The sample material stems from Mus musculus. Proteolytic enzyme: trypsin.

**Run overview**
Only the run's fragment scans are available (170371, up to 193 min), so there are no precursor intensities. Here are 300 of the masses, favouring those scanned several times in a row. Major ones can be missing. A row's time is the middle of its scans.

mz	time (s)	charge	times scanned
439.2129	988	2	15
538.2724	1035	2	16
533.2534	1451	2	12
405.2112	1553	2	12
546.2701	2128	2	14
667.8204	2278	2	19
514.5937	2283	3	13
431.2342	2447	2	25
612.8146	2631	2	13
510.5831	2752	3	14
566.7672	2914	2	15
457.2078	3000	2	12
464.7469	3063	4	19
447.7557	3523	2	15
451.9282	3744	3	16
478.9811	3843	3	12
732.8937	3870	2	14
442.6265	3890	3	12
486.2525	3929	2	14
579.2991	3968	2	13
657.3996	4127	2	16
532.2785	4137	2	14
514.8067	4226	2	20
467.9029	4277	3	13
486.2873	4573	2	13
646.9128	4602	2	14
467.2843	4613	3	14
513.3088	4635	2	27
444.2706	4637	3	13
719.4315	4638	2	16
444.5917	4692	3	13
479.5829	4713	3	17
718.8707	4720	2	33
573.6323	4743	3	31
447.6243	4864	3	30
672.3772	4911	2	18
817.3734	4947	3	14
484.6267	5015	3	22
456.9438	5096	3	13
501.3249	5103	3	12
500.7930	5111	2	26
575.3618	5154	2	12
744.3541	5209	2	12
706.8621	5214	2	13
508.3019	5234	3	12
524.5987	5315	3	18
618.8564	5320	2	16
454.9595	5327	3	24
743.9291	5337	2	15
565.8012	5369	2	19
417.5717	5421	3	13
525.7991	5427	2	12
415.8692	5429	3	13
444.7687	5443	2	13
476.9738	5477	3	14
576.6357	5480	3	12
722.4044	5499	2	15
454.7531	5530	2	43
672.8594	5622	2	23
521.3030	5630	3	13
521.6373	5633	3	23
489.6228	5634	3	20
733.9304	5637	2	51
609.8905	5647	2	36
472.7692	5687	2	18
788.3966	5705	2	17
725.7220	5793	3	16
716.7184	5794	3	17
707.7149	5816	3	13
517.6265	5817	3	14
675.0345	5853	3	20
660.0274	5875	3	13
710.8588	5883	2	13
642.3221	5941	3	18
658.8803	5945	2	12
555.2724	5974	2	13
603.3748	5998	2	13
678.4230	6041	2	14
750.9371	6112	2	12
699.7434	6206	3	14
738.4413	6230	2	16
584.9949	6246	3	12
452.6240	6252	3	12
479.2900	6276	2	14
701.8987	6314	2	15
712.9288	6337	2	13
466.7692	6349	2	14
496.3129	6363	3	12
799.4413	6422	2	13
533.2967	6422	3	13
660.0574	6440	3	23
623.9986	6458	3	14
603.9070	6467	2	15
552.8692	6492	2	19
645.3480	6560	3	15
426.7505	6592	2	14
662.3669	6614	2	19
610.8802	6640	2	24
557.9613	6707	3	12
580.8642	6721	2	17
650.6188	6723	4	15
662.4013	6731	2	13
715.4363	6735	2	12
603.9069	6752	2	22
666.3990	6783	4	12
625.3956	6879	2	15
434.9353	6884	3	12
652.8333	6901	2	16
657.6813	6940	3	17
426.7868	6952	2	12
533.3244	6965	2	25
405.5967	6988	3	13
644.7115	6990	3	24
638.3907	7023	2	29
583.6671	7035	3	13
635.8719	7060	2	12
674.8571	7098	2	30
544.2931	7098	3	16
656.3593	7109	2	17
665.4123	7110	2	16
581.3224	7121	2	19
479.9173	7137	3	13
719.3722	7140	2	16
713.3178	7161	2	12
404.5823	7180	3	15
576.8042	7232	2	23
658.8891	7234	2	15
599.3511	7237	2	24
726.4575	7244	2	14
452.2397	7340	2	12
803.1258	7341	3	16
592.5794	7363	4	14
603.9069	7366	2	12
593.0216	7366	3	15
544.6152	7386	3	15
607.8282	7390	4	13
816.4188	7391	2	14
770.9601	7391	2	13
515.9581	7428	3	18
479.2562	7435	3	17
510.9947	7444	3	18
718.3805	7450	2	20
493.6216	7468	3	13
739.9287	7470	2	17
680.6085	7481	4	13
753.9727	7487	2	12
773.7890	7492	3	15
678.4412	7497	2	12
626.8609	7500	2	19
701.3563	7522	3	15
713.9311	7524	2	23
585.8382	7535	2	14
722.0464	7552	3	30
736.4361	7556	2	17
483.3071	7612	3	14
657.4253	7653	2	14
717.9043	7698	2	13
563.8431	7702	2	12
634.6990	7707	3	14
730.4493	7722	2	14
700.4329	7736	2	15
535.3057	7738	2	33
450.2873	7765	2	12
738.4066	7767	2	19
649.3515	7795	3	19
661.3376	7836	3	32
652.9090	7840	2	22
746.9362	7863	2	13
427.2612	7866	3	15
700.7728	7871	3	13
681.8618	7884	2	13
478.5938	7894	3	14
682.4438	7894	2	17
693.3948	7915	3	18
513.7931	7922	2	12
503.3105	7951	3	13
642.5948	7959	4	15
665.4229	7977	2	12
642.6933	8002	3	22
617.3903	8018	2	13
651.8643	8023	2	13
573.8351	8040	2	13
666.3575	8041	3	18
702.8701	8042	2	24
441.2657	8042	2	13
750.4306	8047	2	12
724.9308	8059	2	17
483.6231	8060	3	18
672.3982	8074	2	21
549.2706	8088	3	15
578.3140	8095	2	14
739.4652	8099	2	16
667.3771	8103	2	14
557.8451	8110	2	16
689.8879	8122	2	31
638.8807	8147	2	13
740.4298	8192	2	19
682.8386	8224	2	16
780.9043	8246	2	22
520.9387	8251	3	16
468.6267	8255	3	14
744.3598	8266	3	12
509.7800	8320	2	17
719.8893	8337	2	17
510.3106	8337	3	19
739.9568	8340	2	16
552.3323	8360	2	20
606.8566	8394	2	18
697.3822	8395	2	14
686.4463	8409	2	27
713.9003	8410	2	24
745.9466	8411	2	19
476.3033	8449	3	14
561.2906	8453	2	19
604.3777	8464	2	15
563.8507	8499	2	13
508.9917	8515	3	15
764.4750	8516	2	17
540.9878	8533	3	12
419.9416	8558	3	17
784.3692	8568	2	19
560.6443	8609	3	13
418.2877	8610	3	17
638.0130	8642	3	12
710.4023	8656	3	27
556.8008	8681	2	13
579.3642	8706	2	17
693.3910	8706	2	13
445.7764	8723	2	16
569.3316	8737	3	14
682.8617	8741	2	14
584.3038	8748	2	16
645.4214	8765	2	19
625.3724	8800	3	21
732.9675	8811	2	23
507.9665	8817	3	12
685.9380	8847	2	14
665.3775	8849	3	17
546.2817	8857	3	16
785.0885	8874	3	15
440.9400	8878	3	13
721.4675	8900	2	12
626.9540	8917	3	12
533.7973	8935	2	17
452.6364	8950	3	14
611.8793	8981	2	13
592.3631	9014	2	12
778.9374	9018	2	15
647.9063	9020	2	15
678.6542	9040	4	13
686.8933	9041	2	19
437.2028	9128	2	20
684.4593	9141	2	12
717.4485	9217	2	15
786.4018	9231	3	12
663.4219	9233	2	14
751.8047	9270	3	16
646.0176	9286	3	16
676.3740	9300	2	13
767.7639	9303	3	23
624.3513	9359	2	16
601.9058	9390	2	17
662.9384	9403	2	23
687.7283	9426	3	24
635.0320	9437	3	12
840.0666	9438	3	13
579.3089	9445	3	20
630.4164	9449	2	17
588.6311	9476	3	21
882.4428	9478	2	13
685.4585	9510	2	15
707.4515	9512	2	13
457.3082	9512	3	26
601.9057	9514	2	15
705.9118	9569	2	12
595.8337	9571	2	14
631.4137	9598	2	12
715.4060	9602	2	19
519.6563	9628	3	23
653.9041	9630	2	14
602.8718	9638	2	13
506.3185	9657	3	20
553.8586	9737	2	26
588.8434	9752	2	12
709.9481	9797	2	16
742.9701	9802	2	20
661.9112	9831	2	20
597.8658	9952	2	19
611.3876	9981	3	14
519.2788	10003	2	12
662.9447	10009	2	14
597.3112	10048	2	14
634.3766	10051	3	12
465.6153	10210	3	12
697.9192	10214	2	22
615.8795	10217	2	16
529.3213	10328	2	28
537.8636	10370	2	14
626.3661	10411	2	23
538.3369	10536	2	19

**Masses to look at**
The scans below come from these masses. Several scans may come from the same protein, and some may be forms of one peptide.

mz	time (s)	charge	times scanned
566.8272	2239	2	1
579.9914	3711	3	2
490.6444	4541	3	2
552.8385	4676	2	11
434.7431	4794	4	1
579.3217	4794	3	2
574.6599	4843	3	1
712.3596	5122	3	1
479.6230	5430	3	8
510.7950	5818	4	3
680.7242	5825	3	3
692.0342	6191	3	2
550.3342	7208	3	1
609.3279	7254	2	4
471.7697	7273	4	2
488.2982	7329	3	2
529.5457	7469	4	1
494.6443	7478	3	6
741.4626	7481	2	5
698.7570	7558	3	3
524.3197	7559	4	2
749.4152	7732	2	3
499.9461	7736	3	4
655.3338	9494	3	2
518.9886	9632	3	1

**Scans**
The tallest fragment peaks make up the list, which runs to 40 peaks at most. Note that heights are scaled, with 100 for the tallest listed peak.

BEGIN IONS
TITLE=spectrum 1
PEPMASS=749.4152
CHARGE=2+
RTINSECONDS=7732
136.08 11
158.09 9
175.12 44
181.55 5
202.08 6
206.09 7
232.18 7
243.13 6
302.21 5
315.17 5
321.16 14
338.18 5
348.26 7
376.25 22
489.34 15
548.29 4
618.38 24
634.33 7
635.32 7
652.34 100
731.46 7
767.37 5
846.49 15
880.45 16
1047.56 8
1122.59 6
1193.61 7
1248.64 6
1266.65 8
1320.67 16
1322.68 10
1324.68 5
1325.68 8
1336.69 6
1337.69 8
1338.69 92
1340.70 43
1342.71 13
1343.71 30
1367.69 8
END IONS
Suggested sequence: [TMTpro]-ALELDSNLYR
Assignment confidence: confident
From: Myosin-9 (Myh9, Q8VDD5)
What each peak is: imm. Y (136.08), y1-NH3 (158.09), y1 (175.12), internal SN (202.08), internal LE (243.13), internal SNL (315.17), y2-NH3 (321.16), y2 (338.18), a1 (348.26), b1 (376.25), b2 (489.34), y4-NH3 (548.29), b3 (618.38), y5-H2O (634.33), y5-NH3 (635.32), y5 (652.34), b4 (731.46), y6 (767.37), b5 (846.49), y7 (880.45), b7 (1047.56), y9 (1122.59)

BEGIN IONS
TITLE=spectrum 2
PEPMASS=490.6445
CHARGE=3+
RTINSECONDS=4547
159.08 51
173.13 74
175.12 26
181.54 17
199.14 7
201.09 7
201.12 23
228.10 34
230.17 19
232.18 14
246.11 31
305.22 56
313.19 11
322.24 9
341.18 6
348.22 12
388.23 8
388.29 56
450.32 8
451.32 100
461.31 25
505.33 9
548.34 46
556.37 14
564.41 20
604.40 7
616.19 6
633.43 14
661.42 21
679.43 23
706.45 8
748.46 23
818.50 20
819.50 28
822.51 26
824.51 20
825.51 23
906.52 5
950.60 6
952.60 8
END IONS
Suggested sequence: SASIK[TMTpro]DIK[TMTpro]
Assignment confidence: confident
From: DnaJ homolog subfamily B member 11 (Dnajb11, Q99KV1)
What each peak is: b2 (159.08), b3-H2O (228.10), b3 (246.11), intact tag (305.22), b4-H2O (341.18), y1 (451.32), y4++ (556.37), y2 (564.41), y5-NH3++ (604.40), internal SIK[TMTpro] (633.43), y3-H2O (661.42), y3 (679.43), internal SIK[TMTpro]D (748.46), b6 (906.52)

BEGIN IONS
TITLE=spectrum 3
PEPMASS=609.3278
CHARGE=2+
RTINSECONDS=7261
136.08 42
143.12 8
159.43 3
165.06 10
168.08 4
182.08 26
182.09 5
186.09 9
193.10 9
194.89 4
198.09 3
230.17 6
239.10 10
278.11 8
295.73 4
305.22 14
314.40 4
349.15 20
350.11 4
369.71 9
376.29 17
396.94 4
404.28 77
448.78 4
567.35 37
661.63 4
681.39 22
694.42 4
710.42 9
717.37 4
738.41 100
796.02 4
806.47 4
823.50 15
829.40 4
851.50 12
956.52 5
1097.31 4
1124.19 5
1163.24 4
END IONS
Suggested sequence: [TMTpro]-VYNGLQGY
Assignment confidence: confident
From: DnaJ homolog subfamily B member 11 (Dnajb11, Q99KV1)
What each peak is: imm. Y (136.08), y1 (182.08), internal QG (186.09), y2 (239.10), internal YN (278.11), intact tag (305.22), y3-H2O (349.15), a1 (376.29), b1 (404.28), b2 (567.35), b3 (681.39), a4 (710.42), b4 (738.41), a5 (823.50), b5 (851.50)

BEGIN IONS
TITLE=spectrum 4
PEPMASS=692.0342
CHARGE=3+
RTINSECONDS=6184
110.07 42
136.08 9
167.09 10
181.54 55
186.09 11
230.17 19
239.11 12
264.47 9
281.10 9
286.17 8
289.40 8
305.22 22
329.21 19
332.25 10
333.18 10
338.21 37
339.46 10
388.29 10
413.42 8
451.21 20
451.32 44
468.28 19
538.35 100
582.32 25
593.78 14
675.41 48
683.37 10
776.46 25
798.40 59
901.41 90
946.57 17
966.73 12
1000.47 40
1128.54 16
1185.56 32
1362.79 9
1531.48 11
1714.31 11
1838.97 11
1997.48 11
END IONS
Suggested sequence: [TMTpro]-YNTDCVQGLTHSK[TMTpro]
Assignment confidence: confident
From: Sodium/potassium-transporting ATPase subunit alpha-3 (Atp1a3, Q6PIC6)
What each peak is: imm. H (110.07), imm. Y (136.08), internal QG (186.09), internal TH (239.11), intact tag (305.22), y3-H2O++ (329.21), y3++ (338.21), y1 (451.32), b1 (468.28), y2 (538.35), b2 (582.32), y3 (675.41), b3 (683.37), y4 (776.46), b4 (798.40), b5 (901.41), y6 (946.57), b6 (1000.47), b7 (1128.54), b8 (1185.56)

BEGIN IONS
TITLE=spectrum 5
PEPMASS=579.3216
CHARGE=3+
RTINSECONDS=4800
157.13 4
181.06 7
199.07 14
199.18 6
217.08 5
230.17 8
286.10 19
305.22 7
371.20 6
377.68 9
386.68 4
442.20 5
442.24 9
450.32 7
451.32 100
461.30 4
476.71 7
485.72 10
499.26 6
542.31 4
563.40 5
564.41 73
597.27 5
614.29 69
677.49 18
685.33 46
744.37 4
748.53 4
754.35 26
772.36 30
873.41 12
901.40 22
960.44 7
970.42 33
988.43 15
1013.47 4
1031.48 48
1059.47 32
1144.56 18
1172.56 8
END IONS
Suggested sequence: RDVAGDASESALLK[TMTpro]
Assignment confidence: confident
From: Sodium/potassium-transporting ATPase subunit alpha-3 (Atp1a3, Q6PIC6)
What each peak is: internal SE-H2O (199.07), internal SE (217.08), intact tag (305.22), b3 (371.20), b8-H2O++ (377.68), b8++ (386.68), b9-H2O++ (442.20), b4 (442.24), y1 (451.32), b10-H2O++ (485.72), b5 (499.26), y2 (564.41), b6-NH3 (597.27), b6 (614.29), y3 (677.49), b7 (685.33), a8 (744.37), y4 (748.53), b8-H2O (754.35), b8 (772.36), a9 (873.41), b9 (901.40), a10 (960.44), b10-H2O (970.42), b10 (988.43), a11 (1031.48), b11 (1059.47), a12 (1144.56), b12 (1172.56)

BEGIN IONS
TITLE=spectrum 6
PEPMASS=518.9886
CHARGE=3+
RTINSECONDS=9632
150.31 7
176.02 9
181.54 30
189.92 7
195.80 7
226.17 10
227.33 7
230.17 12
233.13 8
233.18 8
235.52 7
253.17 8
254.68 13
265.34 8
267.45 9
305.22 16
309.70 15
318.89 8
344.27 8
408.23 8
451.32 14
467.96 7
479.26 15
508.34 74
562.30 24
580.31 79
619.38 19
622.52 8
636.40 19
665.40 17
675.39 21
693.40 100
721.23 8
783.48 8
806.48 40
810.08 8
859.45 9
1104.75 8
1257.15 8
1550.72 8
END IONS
Suggested sequence: [TMTpro]-CATILLQGK[TMTpro]
Assignment confidence: confident
From: Sodium/potassium-transporting ATPase subunit alpha-3 (Atp1a3, Q6PIC6)
What each peak is: y1++ (226.17), y2++ (254.68), intact tag (305.22), b1 (408.23), y1 (451.32), b2 (479.26), y2 (508.34), b3-H2O (562.30), b3 (580.31), y3-NH3 (619.38), y3 (636.40), a4 (665.40), b4-H2O (675.39), b4 (693.40), b5 (806.48)

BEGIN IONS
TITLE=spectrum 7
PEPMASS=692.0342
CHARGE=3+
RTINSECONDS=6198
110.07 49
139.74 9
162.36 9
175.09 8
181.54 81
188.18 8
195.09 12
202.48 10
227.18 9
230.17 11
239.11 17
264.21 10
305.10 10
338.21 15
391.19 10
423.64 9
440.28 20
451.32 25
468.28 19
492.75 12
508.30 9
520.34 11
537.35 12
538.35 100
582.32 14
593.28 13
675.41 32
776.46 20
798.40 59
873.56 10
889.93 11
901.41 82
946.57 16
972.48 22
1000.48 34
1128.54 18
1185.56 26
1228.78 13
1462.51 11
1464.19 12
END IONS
The same precursor as scan 4 and at about the same time. Recurring here: scan 4's b7, b8, y1, y2, y3, y3++, y4 and y6.
Suggested sequence: [TMTpro]-YNTDCVQGLTHSK[TMTpro]
Assignment confidence: confident
From: Sodium/potassium-transporting ATPase subunit alpha-3 (Atp1a3, Q6PIC6)
What each peak is: imm. H (110.07), internal TH (239.11), y3++ (338.21), a1 (440.28), y1 (451.32), b1 (468.28), y2-H2O (520.34), y2 (538.35), b2 (582.32), y3 (675.41), y4 (776.46), b4 (798.40), b5 (901.41), y6 (946.57), a6 (972.48), b6 (1000.48), b7 (1128.54), b8 (1185.56)

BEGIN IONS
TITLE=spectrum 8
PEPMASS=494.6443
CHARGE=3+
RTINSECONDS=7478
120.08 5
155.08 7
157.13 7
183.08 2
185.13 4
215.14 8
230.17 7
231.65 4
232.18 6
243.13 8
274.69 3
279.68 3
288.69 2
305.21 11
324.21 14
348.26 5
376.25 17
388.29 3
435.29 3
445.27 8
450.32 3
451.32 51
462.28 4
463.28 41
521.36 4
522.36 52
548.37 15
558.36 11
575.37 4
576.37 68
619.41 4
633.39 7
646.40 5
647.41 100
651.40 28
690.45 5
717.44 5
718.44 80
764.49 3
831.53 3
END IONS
Suggested sequence: [TMTpro]-ASIAALEAK[TMTpro]
Assignment confidence: confident
From: Myosin-9 (Myh9, Q8VDD5)
What each peak is: internal IA-CO (157.13), internal IA (185.13), internal LE-CO (215.14), internal LE (243.13), intact tag (305.21), a1 (348.26), b1 (376.25), a2 (435.29), b2-H2O (445.27), y1 (451.32), b2 (463.28), y2 (522.36), a3 (548.37), b3-H2O (558.36), b3 (576.37), a4 (619.41), y3-H2O (633.39), b4 (647.41), y3 (651.40), a5 (690.45), b5 (718.44), y4 (764.49), b6 (831.53)

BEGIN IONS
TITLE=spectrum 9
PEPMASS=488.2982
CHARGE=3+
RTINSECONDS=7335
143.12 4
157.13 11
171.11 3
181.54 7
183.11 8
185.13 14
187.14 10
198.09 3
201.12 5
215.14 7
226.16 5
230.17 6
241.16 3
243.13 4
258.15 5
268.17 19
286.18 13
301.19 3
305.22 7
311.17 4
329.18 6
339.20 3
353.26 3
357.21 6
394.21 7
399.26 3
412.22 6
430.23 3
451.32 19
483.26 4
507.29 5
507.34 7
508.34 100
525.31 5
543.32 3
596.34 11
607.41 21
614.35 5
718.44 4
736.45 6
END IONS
Suggested sequence: IATLASGLEVGK[TMTpro]
Assignment confidence: confident
From: Sodium/potassium-transporting ATPase subunit alpha-3 (Atp1a3, Q6PIC6)
What each peak is: internal GL-CO (143.12), a2 (157.13), internal GL (171.11), b2 (185.13), internal TL-CO (187.14), internal TL (215.14), y1++ (226.16), internal LE (243.13), internal SGL (258.15), b3-H2O (268.17), b3 (286.18), intact tag (305.22), internal LASG (329.18), internal ATLA (357.21), b4 (399.26), y1 (451.32), y2 (508.34), b7-H2O (596.34), y3 (607.41), b7 (614.35), y4-H2O (718.44), y4 (736.45)

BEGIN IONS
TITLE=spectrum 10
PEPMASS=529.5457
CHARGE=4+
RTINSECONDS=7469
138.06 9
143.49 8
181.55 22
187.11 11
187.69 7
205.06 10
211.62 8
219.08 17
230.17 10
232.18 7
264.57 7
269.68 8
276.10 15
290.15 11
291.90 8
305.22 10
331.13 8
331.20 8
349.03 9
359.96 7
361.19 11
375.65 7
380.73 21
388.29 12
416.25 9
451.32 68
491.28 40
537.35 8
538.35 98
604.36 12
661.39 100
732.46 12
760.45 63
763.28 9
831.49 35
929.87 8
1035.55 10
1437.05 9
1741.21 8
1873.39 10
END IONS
Suggested sequence: [TMTpro]-ADIGVAM[Oxidation]GIAGSDVSK[TMTpro]
Assignment confidence: confident
From: Sodium/potassium-transporting ATPase subunit alpha-3 (Atp1a3, Q6PIC6)
What each peak is: internal VS (187.11), internal M[Oxidation]G (205.06), internal AM[Oxidation] (219.08), y2++ (269.68), internal AM[Oxidation]G (276.10), intact tag (305.22), internal AGSD (331.13), y1 (451.32), b2 (491.28), y2 (538.35), b3 (604.36), b4 (661.39), a5 (732.46), b5 (760.45), b6 (831.49), b8 (1035.55)

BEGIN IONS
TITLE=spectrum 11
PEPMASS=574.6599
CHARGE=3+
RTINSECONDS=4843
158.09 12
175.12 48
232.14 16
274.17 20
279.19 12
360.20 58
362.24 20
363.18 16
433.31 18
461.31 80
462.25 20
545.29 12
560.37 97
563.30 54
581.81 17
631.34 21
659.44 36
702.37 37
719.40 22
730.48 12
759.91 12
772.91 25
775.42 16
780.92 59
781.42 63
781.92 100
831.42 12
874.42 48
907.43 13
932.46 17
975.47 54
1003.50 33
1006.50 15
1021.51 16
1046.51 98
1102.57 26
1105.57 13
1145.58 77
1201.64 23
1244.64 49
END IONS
Suggested sequence: [TMTpro]-GVVVATGDRTVMGR
Assignment confidence: confident
From: Sodium/potassium-transporting ATPase subunit alpha-3 (Atp1a3, Q6PIC6)
What each peak is: y1-NH3 (158.09), y1 (175.12), y2 (232.14), y6++ (360.20), b1 (362.24), y3 (363.18), a2 (433.31), b2 (461.31), y4 (462.25), y5-H2O (545.29), b3 (560.37), y5 (563.30), y11++ (581.81), y12++ (631.34), b4 (659.44), y6-NH3 (702.37), y6 (719.40), b5 (730.48), y8-NH3 (874.42), y9-NH3 (975.47), y10-NH3 (1046.51), y11-NH3 (1145.58), y12-NH3 (1244.64)

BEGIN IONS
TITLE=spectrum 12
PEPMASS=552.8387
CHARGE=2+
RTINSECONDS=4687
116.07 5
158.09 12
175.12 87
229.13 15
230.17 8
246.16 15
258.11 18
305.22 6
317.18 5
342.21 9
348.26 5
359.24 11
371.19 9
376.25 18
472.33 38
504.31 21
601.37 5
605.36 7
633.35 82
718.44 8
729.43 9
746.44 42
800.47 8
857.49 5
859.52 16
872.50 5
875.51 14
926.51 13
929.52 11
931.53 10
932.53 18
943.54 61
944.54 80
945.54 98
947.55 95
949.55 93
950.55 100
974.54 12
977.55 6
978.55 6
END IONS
Suggested sequence: [TMTpro]-AQEILAR
Assignment confidence: confident
From: Sodium/potassium-transporting ATPase subunit alpha-3 (Atp1a3, Q6PIC6)
What each peak is: y1-NH3 (158.09), y1 (175.12), y2-NH3 (229.13), y2 (246.16), intact tag (305.22), y3-NH3 (342.21), a1 (348.26), y3 (359.24), internal QEI (371.19), b1 (376.25), y4 (472.33), b2 (504.31), y5 (601.37), a3 (605.36), b3 (633.35), a4 (718.44), y6 (729.43), b4 (746.44), b5 (859.52)

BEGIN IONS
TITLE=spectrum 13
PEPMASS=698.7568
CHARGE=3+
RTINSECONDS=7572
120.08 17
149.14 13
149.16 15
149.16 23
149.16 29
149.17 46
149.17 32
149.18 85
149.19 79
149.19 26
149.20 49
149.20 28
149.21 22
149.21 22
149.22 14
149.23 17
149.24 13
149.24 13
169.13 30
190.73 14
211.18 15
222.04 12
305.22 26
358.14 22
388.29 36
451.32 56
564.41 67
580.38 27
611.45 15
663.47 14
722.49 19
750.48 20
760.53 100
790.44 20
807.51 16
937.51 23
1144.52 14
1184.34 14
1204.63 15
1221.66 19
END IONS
Suggested sequence: AVFK[TMTpro]GGQDNIPVLK[TMTpro]
Assignment confidence: confident
From: Sodium/potassium-transporting ATPase subunit alpha-3 (Atp1a3, Q6PIC6)
What each peak is: imm. F (120.08), intact tag (305.22), internal QDN (358.14), y1 (451.32), y2 (564.41), y3 (663.47), a4 (722.49), b4 (750.48), y4 (760.53), b5 (807.51), b9-NH3 (1204.63), b9 (1221.66)

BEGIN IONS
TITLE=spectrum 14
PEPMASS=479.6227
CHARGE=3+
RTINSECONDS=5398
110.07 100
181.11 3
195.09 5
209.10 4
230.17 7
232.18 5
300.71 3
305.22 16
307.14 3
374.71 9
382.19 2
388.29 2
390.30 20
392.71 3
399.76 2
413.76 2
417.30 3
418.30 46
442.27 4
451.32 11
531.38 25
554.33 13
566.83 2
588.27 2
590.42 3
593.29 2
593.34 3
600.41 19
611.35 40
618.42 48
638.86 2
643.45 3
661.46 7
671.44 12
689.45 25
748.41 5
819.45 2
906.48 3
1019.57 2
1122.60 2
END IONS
Suggested sequence: [TMTpro]-IISAHGCK[TMTpro]
Assignment confidence: confident
From: Sodium/potassium-transporting ATPase subunit alpha-3 (Atp1a3, Q6PIC6)
What each peak is: imm. H (110.07), internal AH-CO (181.11), internal HG (195.09), internal AH (209.10), intact tag (305.22), y4++ (374.71), a1 (390.30), b5++ (413.76), b1 (418.30), b6++ (442.27), y1 (451.32), b2 (531.38), y2 (554.33), a3 (590.42), y3-H2O (593.34), b3-H2O (600.41), y3 (611.35), b3 (618.42), a4 (661.46), b4-H2O (671.44), b4 (689.45), y4 (748.41), y5 (819.45), y6 (906.48), y7 (1019.57)

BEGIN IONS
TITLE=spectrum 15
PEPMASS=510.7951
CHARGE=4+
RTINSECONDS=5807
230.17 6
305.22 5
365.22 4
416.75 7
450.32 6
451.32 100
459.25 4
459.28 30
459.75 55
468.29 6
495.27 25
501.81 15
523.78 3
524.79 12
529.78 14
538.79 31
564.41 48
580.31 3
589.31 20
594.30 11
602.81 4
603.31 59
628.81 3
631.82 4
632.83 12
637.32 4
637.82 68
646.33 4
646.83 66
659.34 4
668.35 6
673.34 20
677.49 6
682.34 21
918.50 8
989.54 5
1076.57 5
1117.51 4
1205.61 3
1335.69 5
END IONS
Compared with scan 5, this peptide measures about 304.21 Da heavier. Shared peaks include that scan's y1, y2 and y3. Moved by the same mass, divided by the ion's charge: that scan's b6 to 918.50, b7 to 989.54, b8 to 1076.57, b8++ to 538.79, b9 to 1205.61.
Suggested sequence: [TMTpro]-RDVAGDASESALLK[TMTpro]
Assignment confidence: confident
From: Sodium/potassium-transporting ATPase subunit alpha-3 (Atp1a3, Q6PIC6)
What each peak is: intact tag (305.22), b4-NH3++ (365.22), y1 (451.32), b6++ (459.75), b7++ (495.27), b8-H2O++ (529.78), b8++ (538.79), y2 (564.41), b9-H2O++ (594.30), b9++ (603.31), b10-H2O++ (637.82), b10++ (646.83), b11-H2O++ (673.34), y3 (677.49), b11++ (682.34), b6 (918.50), b7 (989.54), b8 (1076.57), b9 (1205.61)

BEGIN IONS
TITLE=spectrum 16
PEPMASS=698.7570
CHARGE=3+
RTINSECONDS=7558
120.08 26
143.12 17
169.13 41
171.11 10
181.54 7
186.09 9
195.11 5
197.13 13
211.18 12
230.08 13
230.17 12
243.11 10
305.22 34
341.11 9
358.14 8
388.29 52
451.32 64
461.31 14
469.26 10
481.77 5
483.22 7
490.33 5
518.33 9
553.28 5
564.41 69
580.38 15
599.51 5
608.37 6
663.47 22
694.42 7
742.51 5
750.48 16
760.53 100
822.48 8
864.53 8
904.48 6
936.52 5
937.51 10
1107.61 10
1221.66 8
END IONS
Same precursor as scan 13 and at about the same time. Shared peaks include that scan's b4, b9, y1, y2, y3 and y4.
Suggested sequence: AVFK[TMTpro]GGQDNIPVLK[TMTpro]
Assignment confidence: confident
From: Sodium/potassium-transporting ATPase subunit alpha-3 (Atp1a3, Q6PIC6)
What each peak is: imm. F (120.08), a2 (143.12), internal PV-CO (169.13), b2 (171.11), internal GQ (186.09), internal PV (197.13), internal DN (230.08), internal GGQ (243.11), intact tag (305.22), internal QDN (358.14), y1 (451.32), internal K[TMTpro]G (490.33), y2 (564.41), internal FK[TMTpro] (580.38), y3 (663.47), internal FK[TMTpro]GG (694.42), y4-H2O (742.51), b4 (750.48), y4 (760.53), b13++ (822.48), b6 (864.53), b8 (1107.61), b9 (1221.66)

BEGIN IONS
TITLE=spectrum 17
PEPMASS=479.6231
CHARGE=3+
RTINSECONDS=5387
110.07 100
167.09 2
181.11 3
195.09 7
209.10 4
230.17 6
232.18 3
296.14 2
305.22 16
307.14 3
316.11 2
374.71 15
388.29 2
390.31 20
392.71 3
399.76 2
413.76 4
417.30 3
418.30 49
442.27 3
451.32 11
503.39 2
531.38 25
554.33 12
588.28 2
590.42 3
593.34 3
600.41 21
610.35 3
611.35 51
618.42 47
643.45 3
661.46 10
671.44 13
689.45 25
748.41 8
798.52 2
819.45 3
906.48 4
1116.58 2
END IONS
The same precursor as scan 14 and at about the same time. Recurring here: that scan's b6++, y1, y2, y3, y4, y4++, y5 and y6.
Suggested sequence: [TMTpro]-IISAHGCK[TMTpro]
Assignment confidence: confident
From: Sodium/potassium-transporting ATPase subunit alpha-3 (Atp1a3, Q6PIC6)
What each peak is: imm. H (110.07), internal HG-CO (167.09), internal AH-CO (181.11), internal HG (195.09), internal AH (209.10), internal SAH (296.14), intact tag (305.22), y4++ (374.71), a1 (390.31), b5++ (413.76), b1 (418.30), b6++ (442.27), y1 (451.32), a2 (503.39), b2 (531.38), y2 (554.33), a3 (590.42), y3-H2O (593.34), b3-H2O (600.41), y3 (611.35), b3 (618.42), a4 (661.46), b4-H2O (671.44), b4 (689.45), y4 (748.41), y5 (819.45), y6 (906.48)

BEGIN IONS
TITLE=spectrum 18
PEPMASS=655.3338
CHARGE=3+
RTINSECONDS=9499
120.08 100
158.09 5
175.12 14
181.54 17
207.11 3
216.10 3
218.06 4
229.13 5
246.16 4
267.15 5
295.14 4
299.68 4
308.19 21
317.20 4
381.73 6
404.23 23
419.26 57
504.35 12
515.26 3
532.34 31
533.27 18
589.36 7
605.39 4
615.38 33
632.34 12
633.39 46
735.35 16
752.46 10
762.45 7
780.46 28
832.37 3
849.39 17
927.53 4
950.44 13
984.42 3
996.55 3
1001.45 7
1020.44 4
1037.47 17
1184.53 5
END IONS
Suggested sequence: [TMTpro]-NITFFSTNCVEGTAR
Assignment confidence: confident
From: Sodium/potassium-transporting ATPase subunit alpha-3 (Atp1a3, Q6PIC6)
What each peak is: imm. F (120.08), y1-NH3 (158.09), y1 (175.12), internal TN (216.10), internal NC (218.06), y2-NH3 (229.13), y2 (246.16), internal FF-CO (267.15), internal FF (295.14), y4 (404.23), b1 (419.26), a2 (504.35), y5-H2O (515.26), b2 (532.34), y5 (533.27), a3 (605.39), b3-H2O (615.38), y6 (632.34), b3 (633.39), y7 (735.35), a4 (752.46), b4-H2O (762.45), b4 (780.46), y8-NH3 (832.37), y8 (849.39), b5 (927.53), y9 (950.44), b6-H2O (996.55), y10-NH3 (1020.44), y10 (1037.47), y11 (1184.53)

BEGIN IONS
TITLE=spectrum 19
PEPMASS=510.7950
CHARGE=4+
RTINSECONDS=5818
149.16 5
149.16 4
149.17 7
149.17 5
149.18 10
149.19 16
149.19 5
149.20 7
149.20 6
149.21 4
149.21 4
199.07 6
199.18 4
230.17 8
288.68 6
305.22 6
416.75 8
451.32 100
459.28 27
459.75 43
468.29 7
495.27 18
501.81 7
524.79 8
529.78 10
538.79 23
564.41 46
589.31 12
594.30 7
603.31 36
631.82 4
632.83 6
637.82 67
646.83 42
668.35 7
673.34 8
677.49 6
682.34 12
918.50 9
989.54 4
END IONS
Same precursor as scan 15 and at about the same time. Recurring here: that scan's b7++, b8++, b9++, b10++, b11++, y1, y2 and y3.
Suggested sequence: [TMTpro]-RDVAGDASESALLK[TMTpro]
Assignment confidence: confident
From: Sodium/potassium-transporting ATPase subunit alpha-3 (Atp1a3, Q6PIC6)
What each peak is: b2++ (288.68), intact tag (305.22), y1 (451.32), b6++ (459.75), b7++ (495.27), b8-H2O++ (529.78), b8++ (538.79), y2 (564.41), b9-H2O++ (594.30), b9++ (603.31), b10-H2O++ (637.82), b10++ (646.83), b11-H2O++ (673.34), y3 (677.49), b11++ (682.34), b6 (918.50), b7 (989.54)

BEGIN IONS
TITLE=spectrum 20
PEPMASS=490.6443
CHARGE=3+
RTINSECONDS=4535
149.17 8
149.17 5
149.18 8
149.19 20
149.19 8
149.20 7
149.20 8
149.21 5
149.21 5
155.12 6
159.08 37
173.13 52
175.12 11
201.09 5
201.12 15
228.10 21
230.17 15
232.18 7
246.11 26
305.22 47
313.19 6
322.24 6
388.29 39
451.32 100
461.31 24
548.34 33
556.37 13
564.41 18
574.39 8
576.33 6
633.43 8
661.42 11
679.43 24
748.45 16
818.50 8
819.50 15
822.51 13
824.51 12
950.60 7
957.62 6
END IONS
The same precursor as scan 2 and at about the same time. The peaks in common include scan 2's b2, b3, y1, y2, y3 and y4++.
Suggested sequence: SASIK[TMTpro]DIK[TMTpro]
Assignment confidence: confident
From: DnaJ homolog subfamily B member 11 (Dnajb11, Q99KV1)
What each peak is: b2 (159.08), b3-H2O (228.10), b3 (246.11), intact tag (305.22), y1 (451.32), y4++ (556.37), y2 (564.41), internal SIK[TMTpro] (633.43), y3-H2O (661.42), y3 (679.43), internal SIK[TMTpro]D (748.45)

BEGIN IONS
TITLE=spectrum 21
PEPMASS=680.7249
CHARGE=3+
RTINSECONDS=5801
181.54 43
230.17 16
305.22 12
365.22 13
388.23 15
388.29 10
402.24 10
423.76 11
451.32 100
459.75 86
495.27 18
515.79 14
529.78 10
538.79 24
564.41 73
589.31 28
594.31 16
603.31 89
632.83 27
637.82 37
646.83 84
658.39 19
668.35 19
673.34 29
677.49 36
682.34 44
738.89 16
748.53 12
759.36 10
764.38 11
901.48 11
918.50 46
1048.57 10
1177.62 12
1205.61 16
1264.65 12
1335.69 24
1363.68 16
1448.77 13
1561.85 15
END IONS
Same neutral mass as scan 15, in a different charge state and at about the same time. The peaks in common include that scan's b8++, b9, b9++, b10++, b11++, y1, y2 and y3.
Suggested sequence: [TMTpro]-RDVAGDASESALLK[TMTpro]
Assignment confidence: confident
From: Sodium/potassium-transporting ATPase subunit alpha-3 (Atp1a3, Q6PIC6)
What each peak is: intact tag (305.22), b4-NH3++ (365.22), b5++ (402.24), y1 (451.32), b6++ (459.75), b7++ (495.27), b8-H2O++ (529.78), b8++ (538.79), y2 (564.41), b9-H2O++ (594.31), b9++ (603.31), b10-H2O++ (637.82), b10++ (646.83), b3-NH3 (658.39), b11-H2O++ (673.34), y3 (677.49), b11++ (682.34), b12++ (738.89), y4 (748.53), b6-NH3 (901.48), b6 (918.50), a9 (1177.62), b9 (1205.61), a11 (1335.69), b11 (1363.68), y13-H2O (1561.85)

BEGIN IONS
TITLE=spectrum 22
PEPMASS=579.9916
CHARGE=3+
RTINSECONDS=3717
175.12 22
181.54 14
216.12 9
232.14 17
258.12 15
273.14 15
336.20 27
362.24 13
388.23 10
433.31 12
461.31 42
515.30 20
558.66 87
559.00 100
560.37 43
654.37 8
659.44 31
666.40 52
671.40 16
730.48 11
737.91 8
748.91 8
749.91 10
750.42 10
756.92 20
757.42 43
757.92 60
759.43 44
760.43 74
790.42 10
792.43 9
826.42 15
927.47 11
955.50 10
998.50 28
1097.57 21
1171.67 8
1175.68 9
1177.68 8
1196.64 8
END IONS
Compared with scan 11, this peptide measures about 16.00 Da heavier. Shared peaks include scan 11's b1, b2, b3, b4, b5, y1 and y2.
Suggested sequence: [TMTpro]-GVVVATGDRTVM[Oxidation]GR
Assignment confidence: confident
From: Sodium/potassium-transporting ATPase subunit alpha-3 (Atp1a3, Q6PIC6)
What each peak is: y1 (175.12), y2 (232.14), b1 (362.24), a2 (433.31), b2 (461.31), y5-CH4SO (515.30), precursor-CH4SO+++ (558.66), precursor-CH4SO+++ M+1 (559.00), b3 (560.37), b4 (659.44), b11-H2O++ (671.40), b5 (730.48)

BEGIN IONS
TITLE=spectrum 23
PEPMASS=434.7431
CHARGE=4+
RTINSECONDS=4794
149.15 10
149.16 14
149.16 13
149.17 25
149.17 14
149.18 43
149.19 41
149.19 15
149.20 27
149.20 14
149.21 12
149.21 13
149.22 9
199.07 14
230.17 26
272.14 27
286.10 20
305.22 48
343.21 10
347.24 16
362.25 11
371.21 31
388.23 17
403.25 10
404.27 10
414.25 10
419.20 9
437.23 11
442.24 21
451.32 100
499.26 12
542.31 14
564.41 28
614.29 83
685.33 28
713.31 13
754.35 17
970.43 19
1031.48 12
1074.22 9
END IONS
Same neutral mass as scan 5, in a different charge state and at about the same time. Recurring here: that scan's b3, b4, b5, b6, b7, y1 and y2.
Suggested sequence: RDVAGDASESALLK[TMTpro]
Assignment confidence: confident
From: Sodium/potassium-transporting ATPase subunit alpha-3 (Atp1a3, Q6PIC6)
What each peak is: b2 (272.14), intact tag (305.22), a3 (343.21), b3 (371.21), a4 (414.25), b4 (442.24), y1 (451.32), b5 (499.26), y2 (564.41), b6 (614.29), b7 (685.33), b8-H2O (754.35), b10-H2O (970.43)

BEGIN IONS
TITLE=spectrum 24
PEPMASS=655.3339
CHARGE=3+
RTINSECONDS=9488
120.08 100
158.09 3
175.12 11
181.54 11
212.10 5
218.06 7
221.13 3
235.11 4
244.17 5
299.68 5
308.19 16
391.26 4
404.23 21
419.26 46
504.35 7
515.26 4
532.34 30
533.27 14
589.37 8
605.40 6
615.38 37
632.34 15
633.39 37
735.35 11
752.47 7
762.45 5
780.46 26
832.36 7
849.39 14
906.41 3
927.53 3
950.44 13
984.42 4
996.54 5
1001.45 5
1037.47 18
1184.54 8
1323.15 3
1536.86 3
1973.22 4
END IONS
The same precursor as scan 18 and at about the same time. Recurring here: that scan's y4, y5, y6, y7, y8, y9, y10 and y11.
Suggested sequence: [TMTpro]-NITFFSTNCVEGTAR
Assignment confidence: confident
From: Sodium/potassium-transporting ATPase subunit alpha-3 (Atp1a3, Q6PIC6)
What each peak is: imm. F (120.08), y1-NH3 (158.09), y1 (175.12), internal NC (218.06), internal FS (235.11), a1 (391.26), y4 (404.23), b1 (419.26), a2 (504.35), y5-H2O (515.26), b2 (532.34), y5 (533.27), a3 (605.40), b3-H2O (615.38), y6 (632.34), b3 (633.39), y7 (735.35), a4 (752.47), b4-H2O (762.45), b4 (780.46), y8-NH3 (832.36), y8 (849.39), b5 (927.53), y9 (950.44), b6-H2O (996.54), y10 (1037.47), y11 (1184.54)

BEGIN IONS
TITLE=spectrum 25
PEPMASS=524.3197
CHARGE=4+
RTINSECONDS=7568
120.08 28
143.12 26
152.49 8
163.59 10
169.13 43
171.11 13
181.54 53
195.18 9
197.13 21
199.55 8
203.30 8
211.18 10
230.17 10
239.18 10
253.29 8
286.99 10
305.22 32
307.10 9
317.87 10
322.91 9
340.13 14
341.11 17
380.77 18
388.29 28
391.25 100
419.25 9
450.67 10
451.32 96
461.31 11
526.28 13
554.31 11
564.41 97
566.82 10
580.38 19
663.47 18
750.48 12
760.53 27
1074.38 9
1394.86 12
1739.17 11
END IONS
Same neutral mass as scan 16, in a different charge state and at about the same time. The peaks in common include scan 16's b2, b4, y1, y2, y3 and y4.
Suggested sequence: AVFK[TMTpro]GGQDNIPVLK[TMTpro]
Assignment confidence: confident
From: Sodium/potassium-transporting ATPase subunit alpha-3 (Atp1a3, Q6PIC6)
What each peak is: imm. F (120.08), a2 (143.12), b2 (171.11), intact tag (305.22), y4++ (380.77), y1 (451.32), b8++ (554.31), y2 (564.41), y3 (663.47), b4 (750.48), y4 (760.53)

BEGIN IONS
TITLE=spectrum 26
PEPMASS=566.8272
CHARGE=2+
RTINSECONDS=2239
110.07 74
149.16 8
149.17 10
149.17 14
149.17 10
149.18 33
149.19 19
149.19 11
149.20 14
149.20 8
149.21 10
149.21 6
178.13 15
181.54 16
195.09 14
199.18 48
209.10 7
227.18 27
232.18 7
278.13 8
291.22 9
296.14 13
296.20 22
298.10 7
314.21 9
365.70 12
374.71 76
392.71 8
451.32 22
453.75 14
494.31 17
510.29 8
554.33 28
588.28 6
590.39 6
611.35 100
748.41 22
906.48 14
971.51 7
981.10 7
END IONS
Compared with scan 14, the neutral mass is about 304.21 Da lighter. Shared peaks include that scan's y1, y2, y3, y4, y4++ and y6. Moved by the same mass: that scan's b2 to 227.18, b3 to 314.21.
Suggested sequence: IISAHGCK[TMTpro]
Assignment confidence: confident
From: Sodium/potassium-transporting ATPase subunit alpha-3 (Atp1a3, Q6PIC6)
What each peak is: imm. H (110.07), internal HG (195.09), a2 (199.18), internal AH (209.10), b2 (227.18), internal SAH-H2O (278.13), internal SAH (296.14), b3-H2O (296.20), internal HGC (298.10), b3 (314.21), y4++ (374.71), y1 (451.32), y6++ (453.75), y7++ (510.29), y2 (554.33), y3 (611.35), y4 (748.41), y6 (906.48)

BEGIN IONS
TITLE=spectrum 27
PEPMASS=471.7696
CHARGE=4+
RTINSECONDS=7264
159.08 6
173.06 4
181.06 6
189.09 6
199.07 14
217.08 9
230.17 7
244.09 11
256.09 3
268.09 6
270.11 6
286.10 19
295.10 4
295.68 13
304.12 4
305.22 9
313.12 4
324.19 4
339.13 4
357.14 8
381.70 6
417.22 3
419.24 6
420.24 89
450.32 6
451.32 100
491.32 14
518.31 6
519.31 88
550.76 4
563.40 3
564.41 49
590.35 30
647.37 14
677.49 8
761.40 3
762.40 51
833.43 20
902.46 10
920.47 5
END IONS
Against scan 23, the neutral mass is about 148.11 Da heavier. The peaks in common include that scan's y1 and y2. Shifted by that mass: scan 23's b2 to 420.24 (b1 here), b3 to 519.31 (b2 here), b4 to 590.35 (b3 here), b5 to 647.37 (b4 here), b6 to 762.40 (b5 here).
Suggested sequence: [TMTpro]-DVAGDASESALLK[TMTpro]
Assignment confidence: confident
From: Sodium/potassium-transporting ATPase subunit alpha-3 (Atp1a3, Q6PIC6)
What each peak is: internal AS (159.08), internal GD (173.06), internal SE-CO (189.09), internal SE-H2O (199.07), internal SE (217.08), internal AGD (244.09), internal SES-H2O (286.10), internal SES (304.12), intact tag (305.22), b1 (420.24), y1 (451.32), a2 (491.32), b2 (519.31), y2 (564.41), b3 (590.35), b4 (647.37), y3 (677.49), b5 (762.40), b6 (833.43), b7-H2O (902.46), b7 (920.47)

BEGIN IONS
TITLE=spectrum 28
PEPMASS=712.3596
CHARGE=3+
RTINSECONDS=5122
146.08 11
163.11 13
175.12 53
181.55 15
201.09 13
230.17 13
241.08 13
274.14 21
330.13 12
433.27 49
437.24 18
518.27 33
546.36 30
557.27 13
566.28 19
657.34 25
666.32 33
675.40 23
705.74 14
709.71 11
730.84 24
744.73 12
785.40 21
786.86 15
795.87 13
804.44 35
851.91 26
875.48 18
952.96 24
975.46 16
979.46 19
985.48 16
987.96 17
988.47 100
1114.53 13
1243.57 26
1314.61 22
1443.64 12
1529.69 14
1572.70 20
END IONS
Suggested sequence: [TMTpro]-QLEEAEEEAQRANASR
Assignment confidence: confident
From: Myosin-9 (Myh9, Q8VDD5)
What each peak is: y1 (175.12), internal EA (201.09), internal EEA (330.13), b1 (433.27), y8++ (437.24), y5 (518.27), b2 (546.36), y10-H2O++ (557.27), y10++ (566.28), y6-NH3 (657.34), y12++ (666.32), b3 (675.40), y13++ (730.84), y7-NH3 (785.40), y14-NH3++ (786.86), b4 (804.44), y15++ (851.91), b5 (875.48), y9-NH3 (985.48), y10-NH3 (1114.53), y11-NH3 (1243.57), y12-NH3 (1314.61), y13-NH3 (1443.64), y14-NH3 (1572.70)

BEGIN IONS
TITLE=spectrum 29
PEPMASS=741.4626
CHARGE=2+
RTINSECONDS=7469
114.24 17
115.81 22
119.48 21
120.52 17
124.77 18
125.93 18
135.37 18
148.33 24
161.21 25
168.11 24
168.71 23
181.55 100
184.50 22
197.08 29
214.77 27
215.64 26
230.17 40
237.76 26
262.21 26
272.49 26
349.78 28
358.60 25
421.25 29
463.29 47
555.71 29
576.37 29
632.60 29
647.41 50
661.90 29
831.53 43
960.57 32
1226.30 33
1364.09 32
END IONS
Same neutral mass as scan 8, in a different charge state and at about the same time. The peaks in common include that scan's b2, b3, b4 and b6.
Suggested sequence: [TMTpro]-ASIAALEAK[TMTpro]
Assignment confidence: confident
From: Myosin-9 (Myh9, Q8VDD5)
What each peak is: b2 (463.29), b3 (576.37), b4 (647.41), b6 (831.53), b7 (960.57)

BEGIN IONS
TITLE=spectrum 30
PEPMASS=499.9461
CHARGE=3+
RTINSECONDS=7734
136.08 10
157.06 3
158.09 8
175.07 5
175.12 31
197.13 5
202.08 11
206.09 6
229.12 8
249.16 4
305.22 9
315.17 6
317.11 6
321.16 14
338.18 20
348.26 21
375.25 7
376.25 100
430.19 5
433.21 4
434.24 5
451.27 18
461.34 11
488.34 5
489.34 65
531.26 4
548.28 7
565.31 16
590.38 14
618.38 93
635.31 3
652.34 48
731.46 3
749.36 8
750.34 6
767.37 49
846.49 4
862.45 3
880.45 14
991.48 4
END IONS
The same neutral mass as scan 1, in a different charge state and at about the same time. The peaks in common include that scan's b3, b4, b5, y1, y2, y5, y6 and y7.
Suggested sequence: [TMTpro]-ALELDSNLYR
Assignment confidence: confident
From: Myosin-9 (Myh9, Q8VDD5)
What each peak is: imm. Y (136.08), y1-NH3 (158.09), y1 (175.12), internal SN (202.08), internal LD (229.12), intact tag (305.22), internal SNL (315.17), internal DSN (317.11), y2-NH3 (321.16), y2 (338.18), a1 (348.26), b1 (376.25), internal LDSN (430.19), y3-NH3 (434.24), y3 (451.27), a2 (461.34), b2 (489.34), y4-NH3 (548.28), y4 (565.31), a3 (590.38), b3 (618.38), y5-NH3 (635.31), y5 (652.34), b4 (731.46), y6-H2O (749.36), y6-NH3 (750.34), y6 (767.37), b5 (846.49), y7-H2O (862.45), y7 (880.45), y8-H2O (991.48)

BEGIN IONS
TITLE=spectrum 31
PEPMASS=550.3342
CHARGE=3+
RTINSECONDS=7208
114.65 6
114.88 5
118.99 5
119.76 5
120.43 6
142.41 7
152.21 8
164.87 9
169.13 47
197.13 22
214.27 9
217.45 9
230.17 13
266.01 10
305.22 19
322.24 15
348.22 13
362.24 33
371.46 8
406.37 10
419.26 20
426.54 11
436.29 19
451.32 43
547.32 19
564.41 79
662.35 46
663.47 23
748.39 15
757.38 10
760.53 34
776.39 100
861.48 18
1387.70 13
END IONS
Compared with scan 13, the neutral mass is about 445.27 Da lighter. Recurring here: scan 13's y1, y2, y3 and y4. Moved by the same mass: that scan's b5 to 362.24 (b1 here), b9 to 776.39 (b5 here).
Suggested sequence: [TMTpro]-GGQDNIPVLK[TMTpro]
Assignment confidence: confident
From: Sodium/potassium-transporting ATPase subunit alpha-3 (Atp1a3, Q6PIC6)
What each peak is: internal PV-CO (169.13), internal PV (197.13), intact tag (305.22), b1 (362.24), b2 (419.26), y1 (451.32), b3 (547.32), y2 (564.41), b4 (662.35), y3 (663.47), a5 (748.39), y4 (760.53), b5 (776.39)

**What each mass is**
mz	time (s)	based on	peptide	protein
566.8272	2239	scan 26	IISAHGCK[TMTpro]	Atp1a3
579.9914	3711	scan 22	[TMTpro]-GVVVATGDRTVM[Oxidation]GR	Atp1a3
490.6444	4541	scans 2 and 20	SASIK[TMTpro]DIK[TMTpro]	Dnajb11
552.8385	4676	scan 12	[TMTpro]-AQEILAR	Atp1a3
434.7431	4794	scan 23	RDVAGDASESALLK[TMTpro]	Atp1a3
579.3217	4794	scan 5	RDVAGDASESALLK[TMTpro]	Atp1a3
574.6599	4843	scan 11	[TMTpro]-GVVVATGDRTVMGR	Atp1a3
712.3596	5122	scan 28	[TMTpro]-QLEEAEEEAQRANASR	Myh9
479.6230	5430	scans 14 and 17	[TMTpro]-IISAHGCK[TMTpro]	Atp1a3
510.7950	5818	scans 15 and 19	[TMTpro]-RDVAGDASESALLK[TMTpro]	Atp1a3
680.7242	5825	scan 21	[TMTpro]-RDVAGDASESALLK[TMTpro]	Atp1a3
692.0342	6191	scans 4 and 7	[TMTpro]-YNTDCVQGLTHSK[TMTpro]	Atp1a3
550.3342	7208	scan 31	[TMTpro]-GGQDNIPVLK[TMTpro]	Atp1a3
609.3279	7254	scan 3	[TMTpro]-VYNGLQGY	Dnajb11
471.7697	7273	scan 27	[TMTpro]-DVAGDASESALLK[TMTpro]	Atp1a3
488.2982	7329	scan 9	IATLASGLEVGK[TMTpro]	Atp1a3
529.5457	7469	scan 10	[TMTpro]-ADIGVAM[Oxidation]GIAGSDVSK[TMTpro]	Atp1a3
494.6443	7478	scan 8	[TMTpro]-ASIAALEAK[TMTpro]	Myh9
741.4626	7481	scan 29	[TMTpro]-ASIAALEAK[TMTpro]	Myh9
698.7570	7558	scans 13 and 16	AVFK[TMTpro]GGQDNIPVLK[TMTpro]	Atp1a3
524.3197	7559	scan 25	AVFK[TMTpro]GGQDNIPVLK[TMTpro]	Atp1a3
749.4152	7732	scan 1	[TMTpro]-ALELDSNLYR	Myh9
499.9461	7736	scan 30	[TMTpro]-ALELDSNLYR	Myh9
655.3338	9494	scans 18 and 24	[TMTpro]-NITFFSTNCVEGTAR	Atp1a3
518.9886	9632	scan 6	[TMTpro]-CATILLQGK[TMTpro]	Atp1a3

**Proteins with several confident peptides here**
- Scans 1, 8, 28, 29 and 30: 3 peptides of Myosin-9 (Myh9, Q8VDD5). These scans cover residues 746-755, 1807-1815 and 1878-1893 of its 1960 residues.
- Scans 2, 3 and 20: 2 peptides of DnaJ homolog subfamily B member 11 (Dnajb11, Q99KV1). These scans cover residues 35-42 and 351-358 of its 358 residues.
- Scans 4, 5, 6, 7, 9, 10, 11, 12, 13, 14, 15, 16, 17, 18, 19, 21, 22, 23, 24, 25, 26, 27 and 31: 12 peptides of Sodium/potassium-transporting ATPase subunit alpha-3 (Atp1a3, Q6PIC6). These scans cover residues 45-64, 195-202, 231-271, 421-448, 508-516 and 718-733 of its 1013 residues.